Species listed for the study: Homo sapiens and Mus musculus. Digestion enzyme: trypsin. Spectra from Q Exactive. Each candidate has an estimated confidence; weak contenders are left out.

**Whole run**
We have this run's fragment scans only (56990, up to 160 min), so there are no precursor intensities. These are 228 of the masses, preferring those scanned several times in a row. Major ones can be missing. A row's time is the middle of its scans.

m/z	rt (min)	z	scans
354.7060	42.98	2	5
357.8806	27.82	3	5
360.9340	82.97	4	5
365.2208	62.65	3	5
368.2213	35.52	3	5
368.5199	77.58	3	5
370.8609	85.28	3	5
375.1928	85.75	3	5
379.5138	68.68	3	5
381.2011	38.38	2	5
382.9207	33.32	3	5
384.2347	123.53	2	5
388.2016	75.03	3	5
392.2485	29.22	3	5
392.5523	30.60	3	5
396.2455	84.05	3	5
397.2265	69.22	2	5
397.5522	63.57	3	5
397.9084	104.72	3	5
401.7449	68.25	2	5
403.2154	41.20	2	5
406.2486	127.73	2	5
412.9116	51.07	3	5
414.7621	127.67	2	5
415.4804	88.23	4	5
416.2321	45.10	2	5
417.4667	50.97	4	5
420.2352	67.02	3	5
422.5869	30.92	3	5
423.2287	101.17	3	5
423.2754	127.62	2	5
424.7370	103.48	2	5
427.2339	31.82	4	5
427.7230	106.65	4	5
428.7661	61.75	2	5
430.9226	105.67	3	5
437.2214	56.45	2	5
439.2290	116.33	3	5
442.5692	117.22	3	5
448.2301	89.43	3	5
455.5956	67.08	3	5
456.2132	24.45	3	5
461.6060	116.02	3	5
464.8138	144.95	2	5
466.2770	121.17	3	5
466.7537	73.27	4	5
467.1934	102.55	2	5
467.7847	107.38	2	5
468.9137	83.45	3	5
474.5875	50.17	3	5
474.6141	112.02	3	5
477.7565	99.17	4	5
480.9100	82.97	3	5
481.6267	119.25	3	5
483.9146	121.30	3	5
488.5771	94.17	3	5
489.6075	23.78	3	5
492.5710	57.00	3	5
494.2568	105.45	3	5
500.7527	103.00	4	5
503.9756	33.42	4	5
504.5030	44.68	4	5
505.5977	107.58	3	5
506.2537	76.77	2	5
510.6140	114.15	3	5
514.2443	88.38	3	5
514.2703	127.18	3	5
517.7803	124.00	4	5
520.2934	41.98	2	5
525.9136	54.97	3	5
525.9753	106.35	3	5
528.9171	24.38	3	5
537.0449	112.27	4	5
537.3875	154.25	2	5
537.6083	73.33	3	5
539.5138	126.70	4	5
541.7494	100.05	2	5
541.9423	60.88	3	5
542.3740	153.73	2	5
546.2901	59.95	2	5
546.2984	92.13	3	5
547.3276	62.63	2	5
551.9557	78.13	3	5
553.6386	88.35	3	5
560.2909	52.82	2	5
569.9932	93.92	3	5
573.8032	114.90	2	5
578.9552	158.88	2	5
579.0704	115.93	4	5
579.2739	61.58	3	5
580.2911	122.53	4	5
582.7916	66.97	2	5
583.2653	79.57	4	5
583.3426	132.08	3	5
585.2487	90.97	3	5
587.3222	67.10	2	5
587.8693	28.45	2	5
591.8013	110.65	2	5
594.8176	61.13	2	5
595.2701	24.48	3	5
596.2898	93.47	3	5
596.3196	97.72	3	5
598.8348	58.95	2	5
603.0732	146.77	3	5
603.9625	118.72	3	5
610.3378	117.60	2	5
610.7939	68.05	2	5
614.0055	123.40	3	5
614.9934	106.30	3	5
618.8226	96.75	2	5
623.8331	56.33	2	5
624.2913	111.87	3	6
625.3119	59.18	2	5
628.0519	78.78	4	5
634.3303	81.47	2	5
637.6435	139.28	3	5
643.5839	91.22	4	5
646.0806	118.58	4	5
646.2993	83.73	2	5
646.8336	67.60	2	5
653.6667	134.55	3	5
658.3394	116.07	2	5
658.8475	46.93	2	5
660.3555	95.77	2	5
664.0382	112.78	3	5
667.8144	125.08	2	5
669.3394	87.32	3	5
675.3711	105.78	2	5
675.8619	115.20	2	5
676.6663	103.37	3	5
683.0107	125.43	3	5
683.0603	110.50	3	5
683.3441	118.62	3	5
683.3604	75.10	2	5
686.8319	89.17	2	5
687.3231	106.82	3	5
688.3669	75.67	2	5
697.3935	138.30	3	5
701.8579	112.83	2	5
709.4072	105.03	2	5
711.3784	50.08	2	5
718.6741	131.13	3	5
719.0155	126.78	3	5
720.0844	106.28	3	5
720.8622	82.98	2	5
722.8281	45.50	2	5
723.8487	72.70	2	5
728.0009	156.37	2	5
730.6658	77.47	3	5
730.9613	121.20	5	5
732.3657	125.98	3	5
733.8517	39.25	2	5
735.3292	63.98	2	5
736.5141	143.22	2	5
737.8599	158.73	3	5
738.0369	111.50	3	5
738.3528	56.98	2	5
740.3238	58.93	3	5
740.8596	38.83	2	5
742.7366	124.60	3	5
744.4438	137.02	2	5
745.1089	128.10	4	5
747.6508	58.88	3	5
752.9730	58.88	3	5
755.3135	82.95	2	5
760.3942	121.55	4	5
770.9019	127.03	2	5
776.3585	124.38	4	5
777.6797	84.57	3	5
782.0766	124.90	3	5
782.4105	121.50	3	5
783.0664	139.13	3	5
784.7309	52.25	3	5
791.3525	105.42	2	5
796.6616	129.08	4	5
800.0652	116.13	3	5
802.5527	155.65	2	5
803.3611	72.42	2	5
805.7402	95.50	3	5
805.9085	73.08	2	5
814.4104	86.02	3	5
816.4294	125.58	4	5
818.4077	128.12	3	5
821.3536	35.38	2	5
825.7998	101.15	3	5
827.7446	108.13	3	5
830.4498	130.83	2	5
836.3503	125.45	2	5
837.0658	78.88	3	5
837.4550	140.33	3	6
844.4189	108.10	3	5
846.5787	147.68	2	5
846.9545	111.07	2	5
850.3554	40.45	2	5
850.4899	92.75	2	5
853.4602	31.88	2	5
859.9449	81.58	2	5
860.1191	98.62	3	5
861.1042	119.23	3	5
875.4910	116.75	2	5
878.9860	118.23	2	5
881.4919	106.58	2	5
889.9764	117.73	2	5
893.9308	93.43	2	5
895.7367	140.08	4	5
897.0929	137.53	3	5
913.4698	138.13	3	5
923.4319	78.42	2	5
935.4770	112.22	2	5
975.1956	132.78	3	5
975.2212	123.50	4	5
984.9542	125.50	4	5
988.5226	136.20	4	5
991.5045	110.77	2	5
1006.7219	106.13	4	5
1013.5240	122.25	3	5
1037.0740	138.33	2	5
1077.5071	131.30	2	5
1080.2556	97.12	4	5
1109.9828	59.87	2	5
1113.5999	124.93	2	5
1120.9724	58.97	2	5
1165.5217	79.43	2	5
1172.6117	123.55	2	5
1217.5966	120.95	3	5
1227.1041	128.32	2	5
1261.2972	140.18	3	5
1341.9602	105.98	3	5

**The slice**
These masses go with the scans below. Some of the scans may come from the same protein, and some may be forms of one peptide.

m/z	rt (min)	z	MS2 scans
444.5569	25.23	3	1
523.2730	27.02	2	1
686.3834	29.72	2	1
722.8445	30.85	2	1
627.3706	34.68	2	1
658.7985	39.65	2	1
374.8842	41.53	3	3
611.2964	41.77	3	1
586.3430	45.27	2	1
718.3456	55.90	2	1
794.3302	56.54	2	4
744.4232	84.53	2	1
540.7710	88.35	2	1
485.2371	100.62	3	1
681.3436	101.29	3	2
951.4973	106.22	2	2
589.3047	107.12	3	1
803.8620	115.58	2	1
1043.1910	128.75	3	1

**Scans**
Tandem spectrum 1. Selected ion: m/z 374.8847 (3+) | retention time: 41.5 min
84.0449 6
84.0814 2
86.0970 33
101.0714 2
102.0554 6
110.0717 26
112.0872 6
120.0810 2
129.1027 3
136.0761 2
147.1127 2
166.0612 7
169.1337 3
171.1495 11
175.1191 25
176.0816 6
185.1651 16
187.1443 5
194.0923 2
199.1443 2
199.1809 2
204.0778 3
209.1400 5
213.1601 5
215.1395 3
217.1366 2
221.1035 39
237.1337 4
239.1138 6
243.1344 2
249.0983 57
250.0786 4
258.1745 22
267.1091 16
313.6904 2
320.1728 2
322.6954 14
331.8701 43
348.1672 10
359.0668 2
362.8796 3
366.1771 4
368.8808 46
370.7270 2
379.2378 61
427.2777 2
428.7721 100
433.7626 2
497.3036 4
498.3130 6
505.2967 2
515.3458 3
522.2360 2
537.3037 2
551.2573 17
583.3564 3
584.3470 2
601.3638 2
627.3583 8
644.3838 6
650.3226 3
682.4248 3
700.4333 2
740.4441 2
Ion assignments: y1 = 175.12 | y4 = 515.35 | y4^2 = 258.17 | y5 = 644.38 | y5^2 = 322.70 | y6^2 = 379.24 | y7^2 = 428.77 | y8^2 = 497.30 | y8^3 = 331.87 | b2 = 267.11 | b3 = 366.18 | y3-NH3 = 427.28 | y4-NH3 = 498.31 | y5-NH3 = 627.36 | y5-H2O^2 = 313.69 | y6-NH3 = 740.44 | y6-NH3^2 = 370.73 | b2-H2O = 249.10 | b3-H2O = 348.17 | a1 = 102.06 | a2 = 239.11 | precursor-H2O^3 = 368.88 | internal VI-CO = 185.17 | internal HV-CO = 209.14 | internal VI = 213.16 | internal IE-CO = 215.14 | internal HV = 237.13 | internal IE = 243.13 | E-H2O immonium = 84.04 | L/I immonium = 86.10 | H immonium = 110.07 | R-NH3 immonium = 112.09
Potential peptides:
* EHVIEALRR, 0.99
From: Large ribosomal subunit protein uL16 (RPL10, P27635) (or a close relative)

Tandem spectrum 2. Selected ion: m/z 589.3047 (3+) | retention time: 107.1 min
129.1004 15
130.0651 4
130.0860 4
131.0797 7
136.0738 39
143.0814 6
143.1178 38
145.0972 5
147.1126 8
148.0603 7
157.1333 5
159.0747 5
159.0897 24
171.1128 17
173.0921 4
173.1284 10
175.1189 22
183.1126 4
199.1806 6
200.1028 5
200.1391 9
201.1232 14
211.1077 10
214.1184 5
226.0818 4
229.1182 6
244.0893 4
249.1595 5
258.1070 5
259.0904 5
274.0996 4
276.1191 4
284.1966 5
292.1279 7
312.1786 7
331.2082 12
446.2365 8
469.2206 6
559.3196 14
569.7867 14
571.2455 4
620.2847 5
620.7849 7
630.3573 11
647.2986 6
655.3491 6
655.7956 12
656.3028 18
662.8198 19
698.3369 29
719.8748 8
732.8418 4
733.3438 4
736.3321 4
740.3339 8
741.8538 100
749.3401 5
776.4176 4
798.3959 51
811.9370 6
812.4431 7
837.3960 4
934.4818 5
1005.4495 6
Ion assignments: y1 = 175.12 | y3 = 469.22 | y6 = 740.33 | y9^2 = 569.79 | y11^2 = 662.82 | y12^2 = 698.34 | y13^2 = 741.85 | y14^2 = 798.40 | b2 = 171.11 | b3 = 284.20 | y13-H2O^2 = 732.84 | y13-NH3^2 = 733.34 | a2 = 143.12 | internal SA-CO = 131.08 | internal AA = 143.08 | internal SA = 159.07 | internal IS-CO = 173.13 | internal IS-H2O = 183.11 | internal IS = 201.12 | internal AAD = 258.11 | Y immonium = 136.07
Potential peptides:
* GIISAADRLEAAEMYR, 0.99
From: Uridine 5'-monophosphate synthase (UMPS, P11172)

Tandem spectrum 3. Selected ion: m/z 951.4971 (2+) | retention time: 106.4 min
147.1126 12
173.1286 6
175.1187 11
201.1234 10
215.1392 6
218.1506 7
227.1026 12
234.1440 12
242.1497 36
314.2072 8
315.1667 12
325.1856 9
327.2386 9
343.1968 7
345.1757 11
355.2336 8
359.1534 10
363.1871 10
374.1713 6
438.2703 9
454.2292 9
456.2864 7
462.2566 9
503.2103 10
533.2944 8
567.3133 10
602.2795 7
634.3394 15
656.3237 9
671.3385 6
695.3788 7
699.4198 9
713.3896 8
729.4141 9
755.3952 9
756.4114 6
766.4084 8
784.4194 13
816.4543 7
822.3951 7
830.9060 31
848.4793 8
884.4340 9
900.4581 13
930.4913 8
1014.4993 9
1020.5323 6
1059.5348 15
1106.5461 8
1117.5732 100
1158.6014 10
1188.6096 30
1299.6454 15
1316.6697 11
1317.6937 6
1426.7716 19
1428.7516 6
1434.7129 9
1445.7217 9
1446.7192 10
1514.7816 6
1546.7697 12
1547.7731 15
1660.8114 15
Ion assignments: y1 = 147.11 | y2 = 218.15 | y7 = 729.41 | y8 = 816.45 | y9 = 930.49 | y10 = 1059.53 | y11 = 1158.60 | y13 = 1434.71 | y15 = 1660.81 | y15^2 = 830.91 | y2-NH3 = 201.12 | y15-NH3^2 = 822.40
Potential peptides:
* KIPEFEVENSPLSDVAK, 0.99
From: HAUS augmin-like complex subunit 6 (HAUS6, Q7Z4H7)
Probable second peptide in the scan: AGLLTEQAPGDTLTAVESK [z=2] - y2 = 234.14 | b3 = 242.15 | b4 = 355.23 | y3 = 363.19 | y4 = 462.26 | y5 = 533.29 | y6 = 634.34 | b8 = 784.42 | y8 = 848.48 | y11 = 1117.57 | y12 = 1188.61 | y13 = 1316.67 | y14 = 1445.72 | y15 = 1546.77

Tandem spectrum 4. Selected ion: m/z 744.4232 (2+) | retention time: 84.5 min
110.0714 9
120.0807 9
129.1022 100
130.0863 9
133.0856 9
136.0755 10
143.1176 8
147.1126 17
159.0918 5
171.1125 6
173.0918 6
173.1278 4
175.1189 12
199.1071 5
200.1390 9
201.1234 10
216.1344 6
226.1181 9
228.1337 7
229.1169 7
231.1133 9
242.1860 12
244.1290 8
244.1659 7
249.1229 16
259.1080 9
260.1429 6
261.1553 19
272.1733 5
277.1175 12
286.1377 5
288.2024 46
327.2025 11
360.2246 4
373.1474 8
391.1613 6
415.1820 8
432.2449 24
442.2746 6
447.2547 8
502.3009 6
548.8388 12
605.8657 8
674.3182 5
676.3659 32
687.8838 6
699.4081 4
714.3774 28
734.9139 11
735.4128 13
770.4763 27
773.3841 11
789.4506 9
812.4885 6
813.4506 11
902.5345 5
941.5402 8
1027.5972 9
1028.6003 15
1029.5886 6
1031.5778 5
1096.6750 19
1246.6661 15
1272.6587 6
Ion assignments: y1 = 147.11 | y4 = 432.24 | y6 = 676.37 | y7 = 789.45 | y8 = 902.53 | y9 = 1031.58 | y11 = 1246.67 | y12^2 = 687.88 | b2 = 242.19 | b6 = 699.41 | b7 = 812.49 | y1-H2O = 129.10 | y1-NH3 = 130.09 | F immonium = 120.08
Potential peptides:
* LKSQEIIPFPSTK, 0.90
From: Tyrosyl-DNA phosphodiesterase 2 (TDP2, O95551)
Probable second peptide in the scan: VEGEMKVPDVDIR [z=2] - y1 = 175.12 | b2 = 229.12 | b3 = 286.14 | y2 = 288.20 | b4 = 415.18 | y4 = 502.30 | b6 = 674.32 | y6 = 714.38 | b7 = 773.38 | y7 = 813.45 | y8 = 941.54

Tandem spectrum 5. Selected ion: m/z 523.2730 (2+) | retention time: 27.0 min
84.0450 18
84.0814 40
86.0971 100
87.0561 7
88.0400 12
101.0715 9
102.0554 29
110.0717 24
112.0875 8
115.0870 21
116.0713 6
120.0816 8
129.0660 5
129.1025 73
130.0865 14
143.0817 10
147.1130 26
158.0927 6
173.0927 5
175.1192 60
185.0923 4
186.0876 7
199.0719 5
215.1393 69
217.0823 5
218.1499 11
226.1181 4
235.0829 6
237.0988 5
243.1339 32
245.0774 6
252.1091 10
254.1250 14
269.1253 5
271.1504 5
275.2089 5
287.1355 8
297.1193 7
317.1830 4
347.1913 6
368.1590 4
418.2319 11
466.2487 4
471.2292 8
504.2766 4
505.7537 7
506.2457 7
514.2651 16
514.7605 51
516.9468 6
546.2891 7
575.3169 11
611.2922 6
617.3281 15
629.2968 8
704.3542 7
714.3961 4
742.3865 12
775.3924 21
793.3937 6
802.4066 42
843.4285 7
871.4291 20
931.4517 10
Ion assignments: y1 = 175.12 | y4 = 504.28 | y5 = 575.32 | y6 = 704.35 | y7 = 775.39 | y8^2 = 466.25 | b2 = 271.15 | b4 = 471.23 | b6 = 629.30 | b7 = 742.39 | b8 = 871.43 | y1-NH3 = 158.09 | y2-NH3 = 287.14 | b2-NH3 = 254.13 | b6-H2O = 611.29 | a1 = 87.06 | a8 = 843.43 | precursor-H2O^2 = 514.27 | precursor-NH3^2 = 514.76 | E-H2O immonium = 84.05 | L/I immonium = 86.10 | E immonium = 102.06 | R-NH3 immonium = 112.09
Potential peptides:
* NRAEASLER, 0.99
From: SUMO-activating enzyme subunit 1 (SAE1, Q9UBE0)

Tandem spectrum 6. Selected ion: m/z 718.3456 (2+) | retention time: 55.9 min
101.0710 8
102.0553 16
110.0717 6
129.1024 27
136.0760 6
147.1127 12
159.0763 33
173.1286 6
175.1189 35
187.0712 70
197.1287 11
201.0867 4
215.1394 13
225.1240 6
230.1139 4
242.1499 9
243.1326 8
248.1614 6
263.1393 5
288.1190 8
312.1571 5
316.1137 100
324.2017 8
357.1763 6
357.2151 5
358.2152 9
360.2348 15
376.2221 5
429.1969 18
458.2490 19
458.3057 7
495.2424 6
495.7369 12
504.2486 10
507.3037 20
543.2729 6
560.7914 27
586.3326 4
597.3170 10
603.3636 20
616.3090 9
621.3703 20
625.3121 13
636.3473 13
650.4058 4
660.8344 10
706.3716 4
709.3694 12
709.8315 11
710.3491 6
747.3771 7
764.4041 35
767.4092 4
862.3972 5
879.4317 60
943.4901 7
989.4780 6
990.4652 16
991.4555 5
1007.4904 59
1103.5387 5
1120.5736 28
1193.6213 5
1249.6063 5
Ion assignments: y1 = 175.12 | y3 = 360.23 | y4 = 507.30 | y5 = 636.35 | y6 = 764.40 | y7 = 879.43 | y8 = 1007.49 | y8^2 = 504.25 | y9 = 1120.57 | y9^2 = 560.79 | y10 = 1249.61 | y10^2 = 625.31 | y11^2 = 660.83 | b2 = 187.07 | b3 = 316.11 | b4 = 429.20 | y6-NH3 = 747.38 | y7-NH3 = 862.40 | y8-H2O = 989.48 | y8-NH3 = 990.47 | y8-H2O^2 = 495.24 | y8-NH3^2 = 495.74 | y9-NH3 = 1103.54 | y10-H2O^2 = 616.31 | a2 = 159.08 | a3 = 288.12 | precursor-NH3^2 = 709.83 | internal AE = 201.09 | internal EL-CO = 215.14 | internal EL-H2O = 225.12 | internal LQ = 242.15 | internal EL = 243.13 | internal LQD = 357.18 | Q immonium = 101.07 | E immonium = 102.06
Potential peptides:
* DAELQDQEFGKR, 0.99
From: 182 kDa tankyrase-1-binding protein (TNKS1BP1, Q9C0C2)

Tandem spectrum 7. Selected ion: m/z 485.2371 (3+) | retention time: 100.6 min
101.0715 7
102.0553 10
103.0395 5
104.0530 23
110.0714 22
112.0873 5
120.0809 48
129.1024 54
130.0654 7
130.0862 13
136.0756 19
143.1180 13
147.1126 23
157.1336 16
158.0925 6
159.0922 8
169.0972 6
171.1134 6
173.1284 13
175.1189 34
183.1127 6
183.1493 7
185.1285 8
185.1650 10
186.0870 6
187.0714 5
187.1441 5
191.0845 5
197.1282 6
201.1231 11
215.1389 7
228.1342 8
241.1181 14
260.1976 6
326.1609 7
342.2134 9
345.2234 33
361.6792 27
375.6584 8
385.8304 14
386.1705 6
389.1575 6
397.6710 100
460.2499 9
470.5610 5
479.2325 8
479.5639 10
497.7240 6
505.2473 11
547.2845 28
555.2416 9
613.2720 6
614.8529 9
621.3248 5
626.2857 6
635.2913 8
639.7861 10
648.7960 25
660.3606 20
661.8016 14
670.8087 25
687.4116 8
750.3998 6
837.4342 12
Ion assignments: y1 = 175.12 | y3 = 345.22 | y4 = 460.25 | y5 = 547.28 | y6 = 660.36 | y11^2 = 635.29 | y12^2 = 670.81 | b2 = 185.13 | y1-NH3 = 158.09 | y11-H2O^2 = 626.29 | y12-H2O^2 = 661.80 | a2 = 157.13 | precursor-H2O^3 = 479.23 | precursor-NH3^3 = 479.56 | Q immonium = 101.07 | R-NH3 immonium = 112.09
Potential peptides:
* IANLQTDLSDGLR plus a calcium ion in place of two protons (+37.947 Da), site not determined, 0.90
From: Filamin-A (FLNA, P21333)

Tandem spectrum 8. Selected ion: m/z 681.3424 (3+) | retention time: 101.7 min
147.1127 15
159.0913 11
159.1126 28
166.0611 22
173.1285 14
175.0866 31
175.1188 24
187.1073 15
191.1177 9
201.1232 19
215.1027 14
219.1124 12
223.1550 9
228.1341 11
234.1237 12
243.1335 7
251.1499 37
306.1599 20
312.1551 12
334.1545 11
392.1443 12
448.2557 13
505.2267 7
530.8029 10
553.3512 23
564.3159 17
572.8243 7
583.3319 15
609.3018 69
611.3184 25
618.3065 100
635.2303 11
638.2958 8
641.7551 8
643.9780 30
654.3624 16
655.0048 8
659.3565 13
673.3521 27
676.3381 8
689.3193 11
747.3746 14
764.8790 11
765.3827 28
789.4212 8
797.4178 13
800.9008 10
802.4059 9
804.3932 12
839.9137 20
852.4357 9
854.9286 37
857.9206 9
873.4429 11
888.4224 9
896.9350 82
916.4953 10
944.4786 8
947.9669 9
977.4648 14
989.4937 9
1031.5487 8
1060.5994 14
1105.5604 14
Ion assignments: y1 = 175.12 | y8 = 977.46 | y9 = 1105.56 | y11^2 = 659.36 | y13^2 = 797.42 | y14^2 = 854.93 | y15^2 = 947.97 | b2 = 334.15 | a2 = 306.16 | W immonium = 159.09
Potential peptides:
* FWDFELVKDENSTQKR, 0.90
From: WD repeat-containing protein 3 (WDR3, Q9UNX4)

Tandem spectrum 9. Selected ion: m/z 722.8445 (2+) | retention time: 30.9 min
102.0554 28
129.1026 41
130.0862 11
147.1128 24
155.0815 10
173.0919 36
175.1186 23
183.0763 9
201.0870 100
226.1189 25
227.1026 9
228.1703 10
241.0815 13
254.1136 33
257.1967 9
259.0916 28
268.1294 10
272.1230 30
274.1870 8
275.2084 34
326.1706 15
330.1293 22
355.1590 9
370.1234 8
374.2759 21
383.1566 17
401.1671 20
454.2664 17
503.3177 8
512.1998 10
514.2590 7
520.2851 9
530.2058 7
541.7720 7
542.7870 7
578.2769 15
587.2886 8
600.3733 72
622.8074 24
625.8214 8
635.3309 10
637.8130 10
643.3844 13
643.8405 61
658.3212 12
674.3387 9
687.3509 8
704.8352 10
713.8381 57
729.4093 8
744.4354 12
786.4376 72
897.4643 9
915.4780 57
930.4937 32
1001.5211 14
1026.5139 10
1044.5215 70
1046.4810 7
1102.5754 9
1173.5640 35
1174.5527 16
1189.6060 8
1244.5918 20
Ion assignments: y1 = 147.11 | y2 = 275.21 | y3 = 374.28 | y4 = 503.32 | y5 = 600.37 | y6 = 729.41 | y7 = 786.44 | y8 = 915.48 | y9 = 1044.52 | y10 = 1173.56 | y10^2 = 587.29 | y11 = 1244.59 | y11^2 = 622.81 | y12^2 = 658.32 | b2 = 201.09 | b3 = 272.12 | b4 = 401.17 | b5 = 530.21 | y1-H2O = 129.10 | y1-NH3 = 130.09 | y2-H2O = 257.20 | y8-H2O = 897.46 | y9-H2O = 1026.51 | y9-NH3^2 = 514.26 | y10-H2O^2 = 578.28 | b2-H2O = 183.08 | b3-H2O = 254.11 | b4-H2O = 383.16 | b5-H2O = 512.20 | a1 = 102.06 | a2 = 173.09 | precursor-H2O^2 = 713.84 | internal EP = 227.10 | internal VK = 228.17 | internal EE-H2O = 241.08 | internal EE = 259.09 | internal PEV = 326.17 | internal AEE = 330.13 | internal PEVK = 454.27
Potential peptides:
* EAAEEEGEPEVKK, 0.99
From: Tyrosyl-DNA phosphodiesterase 2 (TDP2, O95551)

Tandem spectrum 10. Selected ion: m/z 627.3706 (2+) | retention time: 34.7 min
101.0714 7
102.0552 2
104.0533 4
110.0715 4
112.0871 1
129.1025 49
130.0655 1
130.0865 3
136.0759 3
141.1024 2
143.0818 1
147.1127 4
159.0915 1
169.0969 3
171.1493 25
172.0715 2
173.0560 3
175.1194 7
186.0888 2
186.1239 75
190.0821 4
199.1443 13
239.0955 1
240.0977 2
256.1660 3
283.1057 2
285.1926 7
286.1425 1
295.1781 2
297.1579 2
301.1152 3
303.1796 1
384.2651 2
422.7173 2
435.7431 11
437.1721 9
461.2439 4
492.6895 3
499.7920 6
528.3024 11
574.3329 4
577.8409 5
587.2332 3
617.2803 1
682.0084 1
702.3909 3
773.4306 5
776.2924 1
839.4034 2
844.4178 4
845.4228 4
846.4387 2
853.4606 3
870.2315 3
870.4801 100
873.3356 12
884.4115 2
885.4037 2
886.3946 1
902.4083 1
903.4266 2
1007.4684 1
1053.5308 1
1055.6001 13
Ion assignments: y1 = 175.12 | y2 = 303.18 | y4 = 461.24 | y5 = 574.33 | y6 = 702.39 | y7 = 773.43 | y8 = 870.48 | y8^2 = 435.74 | y9^2 = 499.79 | y10 = 1055.60 | y10^2 = 528.30 | y11^2 = 577.84 | b2 = 199.14 | b3 = 256.17 | b4 = 384.27 | y8-NH3 = 853.46 | a2 = 171.15 | internal PA-CO = 141.10 | internal PA = 169.10 | internal GK = 186.12 | internal VGK = 285.19 | internal PAQ = 297.16 | Q immonium = 101.07 | R-NH3 immonium = 112.09
Potential peptides:
* VVGKPAQLGTQR, 0.99
From: 182 kDa tankyrase-1-binding protein (TNKS1BP1, Q9C0C2)

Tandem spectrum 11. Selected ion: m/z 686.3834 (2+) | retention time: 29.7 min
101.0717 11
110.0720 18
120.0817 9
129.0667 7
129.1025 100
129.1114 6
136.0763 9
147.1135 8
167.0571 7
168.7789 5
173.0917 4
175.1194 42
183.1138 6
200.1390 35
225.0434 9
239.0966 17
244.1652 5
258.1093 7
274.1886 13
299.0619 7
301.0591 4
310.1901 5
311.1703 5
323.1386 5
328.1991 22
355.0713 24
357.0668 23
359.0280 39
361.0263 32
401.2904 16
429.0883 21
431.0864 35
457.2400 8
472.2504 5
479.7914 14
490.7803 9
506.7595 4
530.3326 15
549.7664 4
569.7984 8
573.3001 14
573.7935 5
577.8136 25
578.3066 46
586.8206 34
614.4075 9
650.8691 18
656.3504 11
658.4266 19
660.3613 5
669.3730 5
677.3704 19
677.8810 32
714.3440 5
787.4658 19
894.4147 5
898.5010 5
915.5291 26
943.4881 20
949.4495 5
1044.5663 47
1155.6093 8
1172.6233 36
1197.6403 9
Ion assignments: y1 = 175.12 | y3 = 401.29 | y4 = 530.33 | y5 = 658.43 | y6 = 787.47 | y7 = 915.53 | y8 = 1044.57 | y9 = 1172.62 | y9^2 = 586.82 | y10^2 = 650.87 | b2 = 200.14 | b3 = 328.20 | b4 = 457.24 | b6 = 714.34 | b10 = 1197.64 | y7-NH3 = 898.50 | y9-NH3 = 1155.61 | y9-H2O^2 = 577.81 | y9-NH3^2 = 578.31 | b2-NH3 = 183.11 | b3-H2O = 310.19 | b3-NH3 = 311.17 | precursor-H2O^2 = 677.37 | precursor-NH3^2 = 677.88 | internal QE = 258.11 | Q immonium = 101.07
Potential peptides:
* AKQEQEKELLR, 0.99
From: RNA polymerase-associated protein CTR9 homolog (CTR9, Q6PD62)

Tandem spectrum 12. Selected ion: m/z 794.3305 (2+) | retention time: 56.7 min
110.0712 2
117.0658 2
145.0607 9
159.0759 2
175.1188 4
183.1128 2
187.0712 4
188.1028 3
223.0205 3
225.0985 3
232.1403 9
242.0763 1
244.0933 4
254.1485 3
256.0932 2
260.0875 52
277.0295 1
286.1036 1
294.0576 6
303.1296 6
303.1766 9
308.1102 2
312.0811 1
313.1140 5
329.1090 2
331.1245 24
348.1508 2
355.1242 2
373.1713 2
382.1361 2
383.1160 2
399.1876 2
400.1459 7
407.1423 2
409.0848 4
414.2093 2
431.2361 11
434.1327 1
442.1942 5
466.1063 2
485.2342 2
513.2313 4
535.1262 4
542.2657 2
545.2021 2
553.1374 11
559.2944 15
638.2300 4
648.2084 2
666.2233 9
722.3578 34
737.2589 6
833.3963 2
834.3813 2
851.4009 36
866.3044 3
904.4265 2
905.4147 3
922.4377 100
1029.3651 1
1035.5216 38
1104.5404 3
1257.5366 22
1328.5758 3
Ion assignments: none made
Potential peptides: no peptide assigned

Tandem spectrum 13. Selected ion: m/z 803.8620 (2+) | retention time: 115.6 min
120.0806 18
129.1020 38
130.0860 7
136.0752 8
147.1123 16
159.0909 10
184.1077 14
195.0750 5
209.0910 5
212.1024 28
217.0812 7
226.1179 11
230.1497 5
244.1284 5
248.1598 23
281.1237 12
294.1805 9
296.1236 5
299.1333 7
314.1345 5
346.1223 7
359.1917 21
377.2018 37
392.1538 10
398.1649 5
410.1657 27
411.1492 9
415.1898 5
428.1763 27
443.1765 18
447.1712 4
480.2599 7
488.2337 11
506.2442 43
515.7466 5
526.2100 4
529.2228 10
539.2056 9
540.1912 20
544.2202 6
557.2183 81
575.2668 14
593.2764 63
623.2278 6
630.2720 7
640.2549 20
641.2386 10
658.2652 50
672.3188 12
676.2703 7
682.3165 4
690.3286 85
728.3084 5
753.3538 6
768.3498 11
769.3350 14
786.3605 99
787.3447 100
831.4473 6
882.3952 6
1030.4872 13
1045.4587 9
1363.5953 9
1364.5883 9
Ion assignments: y1 = 147.11 | y2 = 294.18 | y3 = 480.26 | y5 = 682.32 | y6 = 753.35 | y7 = 882.40 | y8 = 1045.46 | y11 = 1363.60 | b2 = 244.13 | b4 = 415.19 | y1-H2O = 129.10 | y1-NH3 = 130.09 | b2-H2O = 226.12 | b4-NH3 = 398.16 | F immonium = 120.08 | Y immonium = 136.08 | W immonium = 159.09 | y11 M+1 = 1364.59
Potential peptides:
* DKGNFYEASDWFK, 0.90
From: RNA polymerase-associated protein CTR9 homolog (CTR9, Q6PD62)

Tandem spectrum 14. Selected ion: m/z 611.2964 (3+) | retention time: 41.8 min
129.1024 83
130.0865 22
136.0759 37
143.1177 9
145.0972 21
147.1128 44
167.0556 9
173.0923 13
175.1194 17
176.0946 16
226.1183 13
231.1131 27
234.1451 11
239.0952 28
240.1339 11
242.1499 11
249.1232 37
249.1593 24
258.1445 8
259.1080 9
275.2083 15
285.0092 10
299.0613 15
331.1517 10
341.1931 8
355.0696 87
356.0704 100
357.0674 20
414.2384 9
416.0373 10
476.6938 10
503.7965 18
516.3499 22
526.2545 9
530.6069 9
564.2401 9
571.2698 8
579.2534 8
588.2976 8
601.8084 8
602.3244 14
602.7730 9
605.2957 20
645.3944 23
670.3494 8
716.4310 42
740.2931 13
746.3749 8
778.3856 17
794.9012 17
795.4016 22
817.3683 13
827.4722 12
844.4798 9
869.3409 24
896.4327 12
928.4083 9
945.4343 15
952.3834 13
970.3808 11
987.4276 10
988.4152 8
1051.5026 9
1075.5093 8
Ion assignments: y1 = 147.11 | y2 = 275.21 | y4 = 516.35 | y5 = 645.39 | y6 = 716.43 | y7 = 844.48 | y11^2 = 670.35 | y13^2 = 778.39 | y1-H2O = 129.10 | y1-NH3 = 130.09 | y7-NH3 = 827.47 | y7-NH3^2 = 414.24 | b2-H2O = 259.11 | b6-H2O = 740.29 | b7-H2O = 869.34 | b8-H2O = 970.38 | a2 = 249.12 | precursor-H2O^3 = 605.30
Potential peptides:
* EFTDHQETQAELQKK, 0.99
From: Protein diaphanous homolog 3 (DIAPH3, Q9NSV4)

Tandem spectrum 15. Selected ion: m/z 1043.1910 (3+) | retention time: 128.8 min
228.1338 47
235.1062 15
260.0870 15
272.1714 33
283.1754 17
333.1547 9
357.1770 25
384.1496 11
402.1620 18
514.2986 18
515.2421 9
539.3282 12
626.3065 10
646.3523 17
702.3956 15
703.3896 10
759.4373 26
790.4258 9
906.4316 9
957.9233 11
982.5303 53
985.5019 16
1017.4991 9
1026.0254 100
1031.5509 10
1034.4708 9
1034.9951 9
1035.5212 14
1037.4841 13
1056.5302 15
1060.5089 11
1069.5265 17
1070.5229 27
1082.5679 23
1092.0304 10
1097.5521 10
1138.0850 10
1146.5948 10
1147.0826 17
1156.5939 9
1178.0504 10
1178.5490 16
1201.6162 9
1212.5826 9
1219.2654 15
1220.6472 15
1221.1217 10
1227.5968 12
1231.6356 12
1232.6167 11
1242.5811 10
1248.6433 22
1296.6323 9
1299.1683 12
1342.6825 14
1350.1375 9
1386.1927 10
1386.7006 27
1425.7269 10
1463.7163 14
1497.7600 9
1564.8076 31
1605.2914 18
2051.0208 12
Ion assignments: y2 = 272.17 | y4 = 514.30 | y8 = 982.53 | y9 = 1097.55 | y12 = 1425.73 | y18 = 2051.02 | y18^2 = 1026.03 | y19^2 = 1082.57 | y20^2 = 1146.59 | y22^2 = 1248.64 | y23^2 = 1299.17 | y24^2 = 1342.68 | y25^2 = 1386.19 | b2 = 228.13 | b3 = 357.18 | y18-NH3^2 = 1017.50 | y20-NH3^2 = 1138.09 | internal GFQ = 333.15 | y25^2 M+1 = 1386.70
Potential peptides:
* NLESSTGFQIPSQELASQIDPQKDIEPR, 0.90
From: Zinc finger protein 281 (ZNF281, Q9Y2X9)

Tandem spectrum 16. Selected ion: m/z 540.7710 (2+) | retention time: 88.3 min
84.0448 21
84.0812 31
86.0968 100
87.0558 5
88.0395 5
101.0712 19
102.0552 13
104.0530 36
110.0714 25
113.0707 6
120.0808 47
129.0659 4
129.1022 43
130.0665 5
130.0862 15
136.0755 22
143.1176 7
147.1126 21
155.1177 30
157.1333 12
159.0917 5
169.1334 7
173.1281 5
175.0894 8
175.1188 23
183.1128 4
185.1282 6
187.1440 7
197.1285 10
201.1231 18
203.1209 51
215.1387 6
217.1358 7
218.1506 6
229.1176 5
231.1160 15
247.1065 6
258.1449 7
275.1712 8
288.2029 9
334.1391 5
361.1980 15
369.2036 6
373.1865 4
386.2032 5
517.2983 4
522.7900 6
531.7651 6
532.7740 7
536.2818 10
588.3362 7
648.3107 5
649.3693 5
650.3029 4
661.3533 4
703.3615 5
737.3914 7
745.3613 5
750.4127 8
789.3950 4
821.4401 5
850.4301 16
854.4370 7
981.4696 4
Ion assignments: y1 = 147.11 | y2 = 275.17 | y4 = 517.30 | y5 = 588.34 | y6 = 703.36 | y7 = 850.43 | y8 = 981.47 | b2 = 231.12 | y1-H2O = 129.10 | y1-NH3 = 130.09 | y2-NH3 = 258.14 | y3-H2O = 386.20 | a2 = 203.12 | precursor-H2O^2 = 531.77 | internal AL-CO = 157.13 | internal AL = 185.13 | internal FDA = 334.14 | E-H2O immonium = 84.04 | K-NH3 immonium = 84.08 | L/I immonium = 86.10 | D immonium = 88.04 | Q immonium = 101.07 | E immonium = 102.06 | M immonium = 104.05 | F immonium = 120.08
Potential peptides:
* VMFDALEQK, 0.99
From: Ubiquitin carboxyl-terminal hydrolase 47 (USP47, Q96K76)

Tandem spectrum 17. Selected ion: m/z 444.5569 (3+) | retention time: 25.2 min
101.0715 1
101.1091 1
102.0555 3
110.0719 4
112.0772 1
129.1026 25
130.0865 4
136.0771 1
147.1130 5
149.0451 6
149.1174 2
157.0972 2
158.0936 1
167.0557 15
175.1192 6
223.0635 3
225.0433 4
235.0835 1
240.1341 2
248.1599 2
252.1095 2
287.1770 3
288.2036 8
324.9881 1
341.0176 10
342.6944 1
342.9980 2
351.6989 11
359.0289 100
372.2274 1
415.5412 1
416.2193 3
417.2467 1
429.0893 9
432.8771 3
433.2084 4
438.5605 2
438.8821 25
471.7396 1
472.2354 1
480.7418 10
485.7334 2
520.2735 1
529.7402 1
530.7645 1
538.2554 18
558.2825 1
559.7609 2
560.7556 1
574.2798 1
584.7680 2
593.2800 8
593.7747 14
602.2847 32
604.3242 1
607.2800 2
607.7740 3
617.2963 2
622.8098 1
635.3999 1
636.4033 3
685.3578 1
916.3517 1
Ion assignments: y1 = 175.12 | y2 = 288.20 | y3 = 417.25 | y4^2 = 287.18 | y5^2 = 351.70 | y6^2 = 416.22 | y7^2 = 480.74 | y8^2 = 538.26 | y9^2 = 602.28 | y1-NH3 = 158.09 | y5-NH3 = 685.36 | y5-H2O^2 = 342.69 | y7-H2O^2 = 471.74 | y8-NH3^2 = 529.74 | y9-H2O^2 = 593.28 | y9-NH3^2 = 593.77 | b2-NH3 = 240.13 | a1 = 101.11 | precursor-NH3^3 = 438.88 | Q immonium = 101.07 | E immonium = 102.06
Potential peptides:
* KQDEEERELR, 0.99
From: RNA polymerase-associated protein CTR9 homolog (CTR9, Q6PD62)

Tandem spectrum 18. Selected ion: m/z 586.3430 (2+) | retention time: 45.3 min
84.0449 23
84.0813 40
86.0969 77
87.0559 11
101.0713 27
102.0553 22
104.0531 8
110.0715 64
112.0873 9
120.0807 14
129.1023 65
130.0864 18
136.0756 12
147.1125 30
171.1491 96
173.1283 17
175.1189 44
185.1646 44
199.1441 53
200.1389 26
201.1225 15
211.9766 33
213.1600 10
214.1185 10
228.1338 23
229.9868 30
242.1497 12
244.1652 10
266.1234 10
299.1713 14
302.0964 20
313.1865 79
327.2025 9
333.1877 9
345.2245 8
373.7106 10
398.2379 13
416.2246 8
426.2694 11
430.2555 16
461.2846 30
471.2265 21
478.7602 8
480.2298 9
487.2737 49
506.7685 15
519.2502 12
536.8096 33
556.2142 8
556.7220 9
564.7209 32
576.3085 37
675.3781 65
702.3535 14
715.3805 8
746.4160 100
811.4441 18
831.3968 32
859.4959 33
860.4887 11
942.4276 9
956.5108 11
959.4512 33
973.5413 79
Ion assignments: y1 = 175.12 | y3 = 333.19 | y4 = 461.28 | y5 = 576.31 | y6 = 675.38 | y7 = 746.42 | y7^2 = 373.71 | y8 = 859.50 | y8^2 = 430.26 | y9 = 973.54 | y9^2 = 487.27 | y10^2 = 536.81 | b2 = 199.14 | b3 = 313.19 | b4 = 426.27 | y9-NH3 = 956.51 | y9-NH3^2 = 478.76 | a2 = 171.15 | internal NL-CO = 200.14 | internal VN = 214.12 | internal NL = 228.13 | internal NLA = 299.17 | internal VNL = 327.20 | internal VNLA = 398.24 | K-NH3 immonium = 84.08 | L/I immonium = 86.10 | N immonium = 87.06 | R-NH3 immonium = 112.09
Potential peptides:
* VVNLAVDKTGR, 0.99
From: WD repeat-containing protein 3 (WDR3, Q9UNX4)

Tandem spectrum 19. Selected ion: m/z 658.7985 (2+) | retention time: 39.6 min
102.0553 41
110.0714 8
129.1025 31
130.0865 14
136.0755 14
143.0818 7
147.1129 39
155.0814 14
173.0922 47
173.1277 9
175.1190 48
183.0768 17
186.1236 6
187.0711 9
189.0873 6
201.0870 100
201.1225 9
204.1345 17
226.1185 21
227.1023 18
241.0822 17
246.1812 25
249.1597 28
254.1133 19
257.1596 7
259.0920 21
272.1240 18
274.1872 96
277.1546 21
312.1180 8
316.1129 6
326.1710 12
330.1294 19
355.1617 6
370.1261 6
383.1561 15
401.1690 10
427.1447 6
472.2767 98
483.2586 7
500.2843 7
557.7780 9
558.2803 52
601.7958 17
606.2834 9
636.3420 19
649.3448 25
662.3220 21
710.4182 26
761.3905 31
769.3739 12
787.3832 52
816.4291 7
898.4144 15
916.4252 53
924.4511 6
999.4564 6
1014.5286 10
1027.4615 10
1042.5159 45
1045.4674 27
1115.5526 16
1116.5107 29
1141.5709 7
Compared with scan 9, the neutral mass is about 128.09 Da lighter. Recurring here: that scan's b2, b3, b4 and y1. Moved by the same mass: scan 9's y3 to 246.18 (y2 here), y5 to 472.28 (y4 here), y8 to 787.38 (y7 here), y9 to 916.43 (y8 here), y10 to 1045.47 (y9 here).
Ion assignments: y1 = 147.11 | y2 = 246.18 | y4 = 472.28 | y7 = 787.38 | y8 = 916.43 | y9 = 1045.47 | y10 = 1116.51 | b2 = 201.09 | b3 = 272.12 | b4 = 401.17 | y1-H2O = 129.10 | y1-NH3 = 130.09 | y7-H2O = 769.37 | y8-H2O = 898.41 | y9-H2O = 1027.46 | b2-H2O = 183.08 | b3-H2O = 254.11 | b4-H2O = 383.16 | a1 = 102.06 | a2 = 173.09 | internal AA = 143.08 | internal EG = 187.07 | internal EP = 227.10 | internal EE-H2O = 241.08 | internal EE = 259.09 | internal AEE-H2O = 312.12 | internal EEG = 316.11 | internal PEV = 326.17 | internal AEE = 330.13
Potential peptides:
* EAAEEEGEPEVK, 0.99
From: Tyrosyl-DNA phosphodiesterase 2 (TDP2, O95551)
Probable second peptide in the scan: TSSSSRPLPEVR [z=2] - y1 = 175.12 | b2 = 189.09 | y2 = 274.19 | y4 = 500.28 | b6 = 606.28 | y6 = 710.42 | b10 = 1042.52

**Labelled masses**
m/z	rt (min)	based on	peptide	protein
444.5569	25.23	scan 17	KQDEEERELR	CTR9
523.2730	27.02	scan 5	NRAEASLER	SAE1
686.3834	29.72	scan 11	AKQEQEKELLR	CTR9
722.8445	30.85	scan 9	EAAEEEGEPEVKK	TDP2
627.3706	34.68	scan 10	VVGKPAQLGTQR	TNKS1BP1
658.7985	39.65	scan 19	EAAEEEGEPEVK	TDP2
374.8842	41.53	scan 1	EHVIEALRR	RPL10 (or a close relative)
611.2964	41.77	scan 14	EFTDHQETQAELQKK	DIAPH3
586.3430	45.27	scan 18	VVNLAVDKTGR	WDR3
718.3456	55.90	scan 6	DAELQDQEFGKR	TNKS1BP1
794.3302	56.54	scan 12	unknown	-
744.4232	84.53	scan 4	LKSQEIIPFPSTK	TDP2
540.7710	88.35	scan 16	VMFDALEQK	USP47
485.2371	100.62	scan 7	IANLQTDLSDGLR and a calcium ion in place of two protons (+37.947 Da), position not fixed by the fragments	FLNA
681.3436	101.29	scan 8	FWDFELVKDENSTQKR	WDR3
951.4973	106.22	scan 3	KIPEFEVENSPLSDVAK	HAUS6
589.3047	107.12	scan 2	GIISAADRLEAAEMYR	UMPS
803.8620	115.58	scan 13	DKGNFYEASDWFK	CTR9
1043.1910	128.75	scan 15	NLESSTGFQIPSQELASQIDPQKDIEPR	ZNF281

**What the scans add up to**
- Scans 4, 9 and 19: 3 peptides of Tyrosyl-DNA phosphodiesterase 2 (TDP2, O95551). These scans cover residues 12-24 and 191-203 of its 362 residues.
- Scans 6 and 10: 2 peptides of 182 kDa tankyrase-1-binding protein (TNKS1BP1, Q9C0C2). These scans cover residues 824-835 and 859-870 of its 1729 residues.
- Scans 8 and 18: 2 peptides of WD repeat-containing protein 3 (WDR3, Q9UNX4). These scans cover residues 282-292 and 522-537 of its 943 residues.
- Scans 11, 13 and 17: 3 peptides of RNA polymerase-associated protein CTR9 homolog (CTR9, Q6PD62). These scans cover residues 543-555 and 833-853 of its 1173 residues.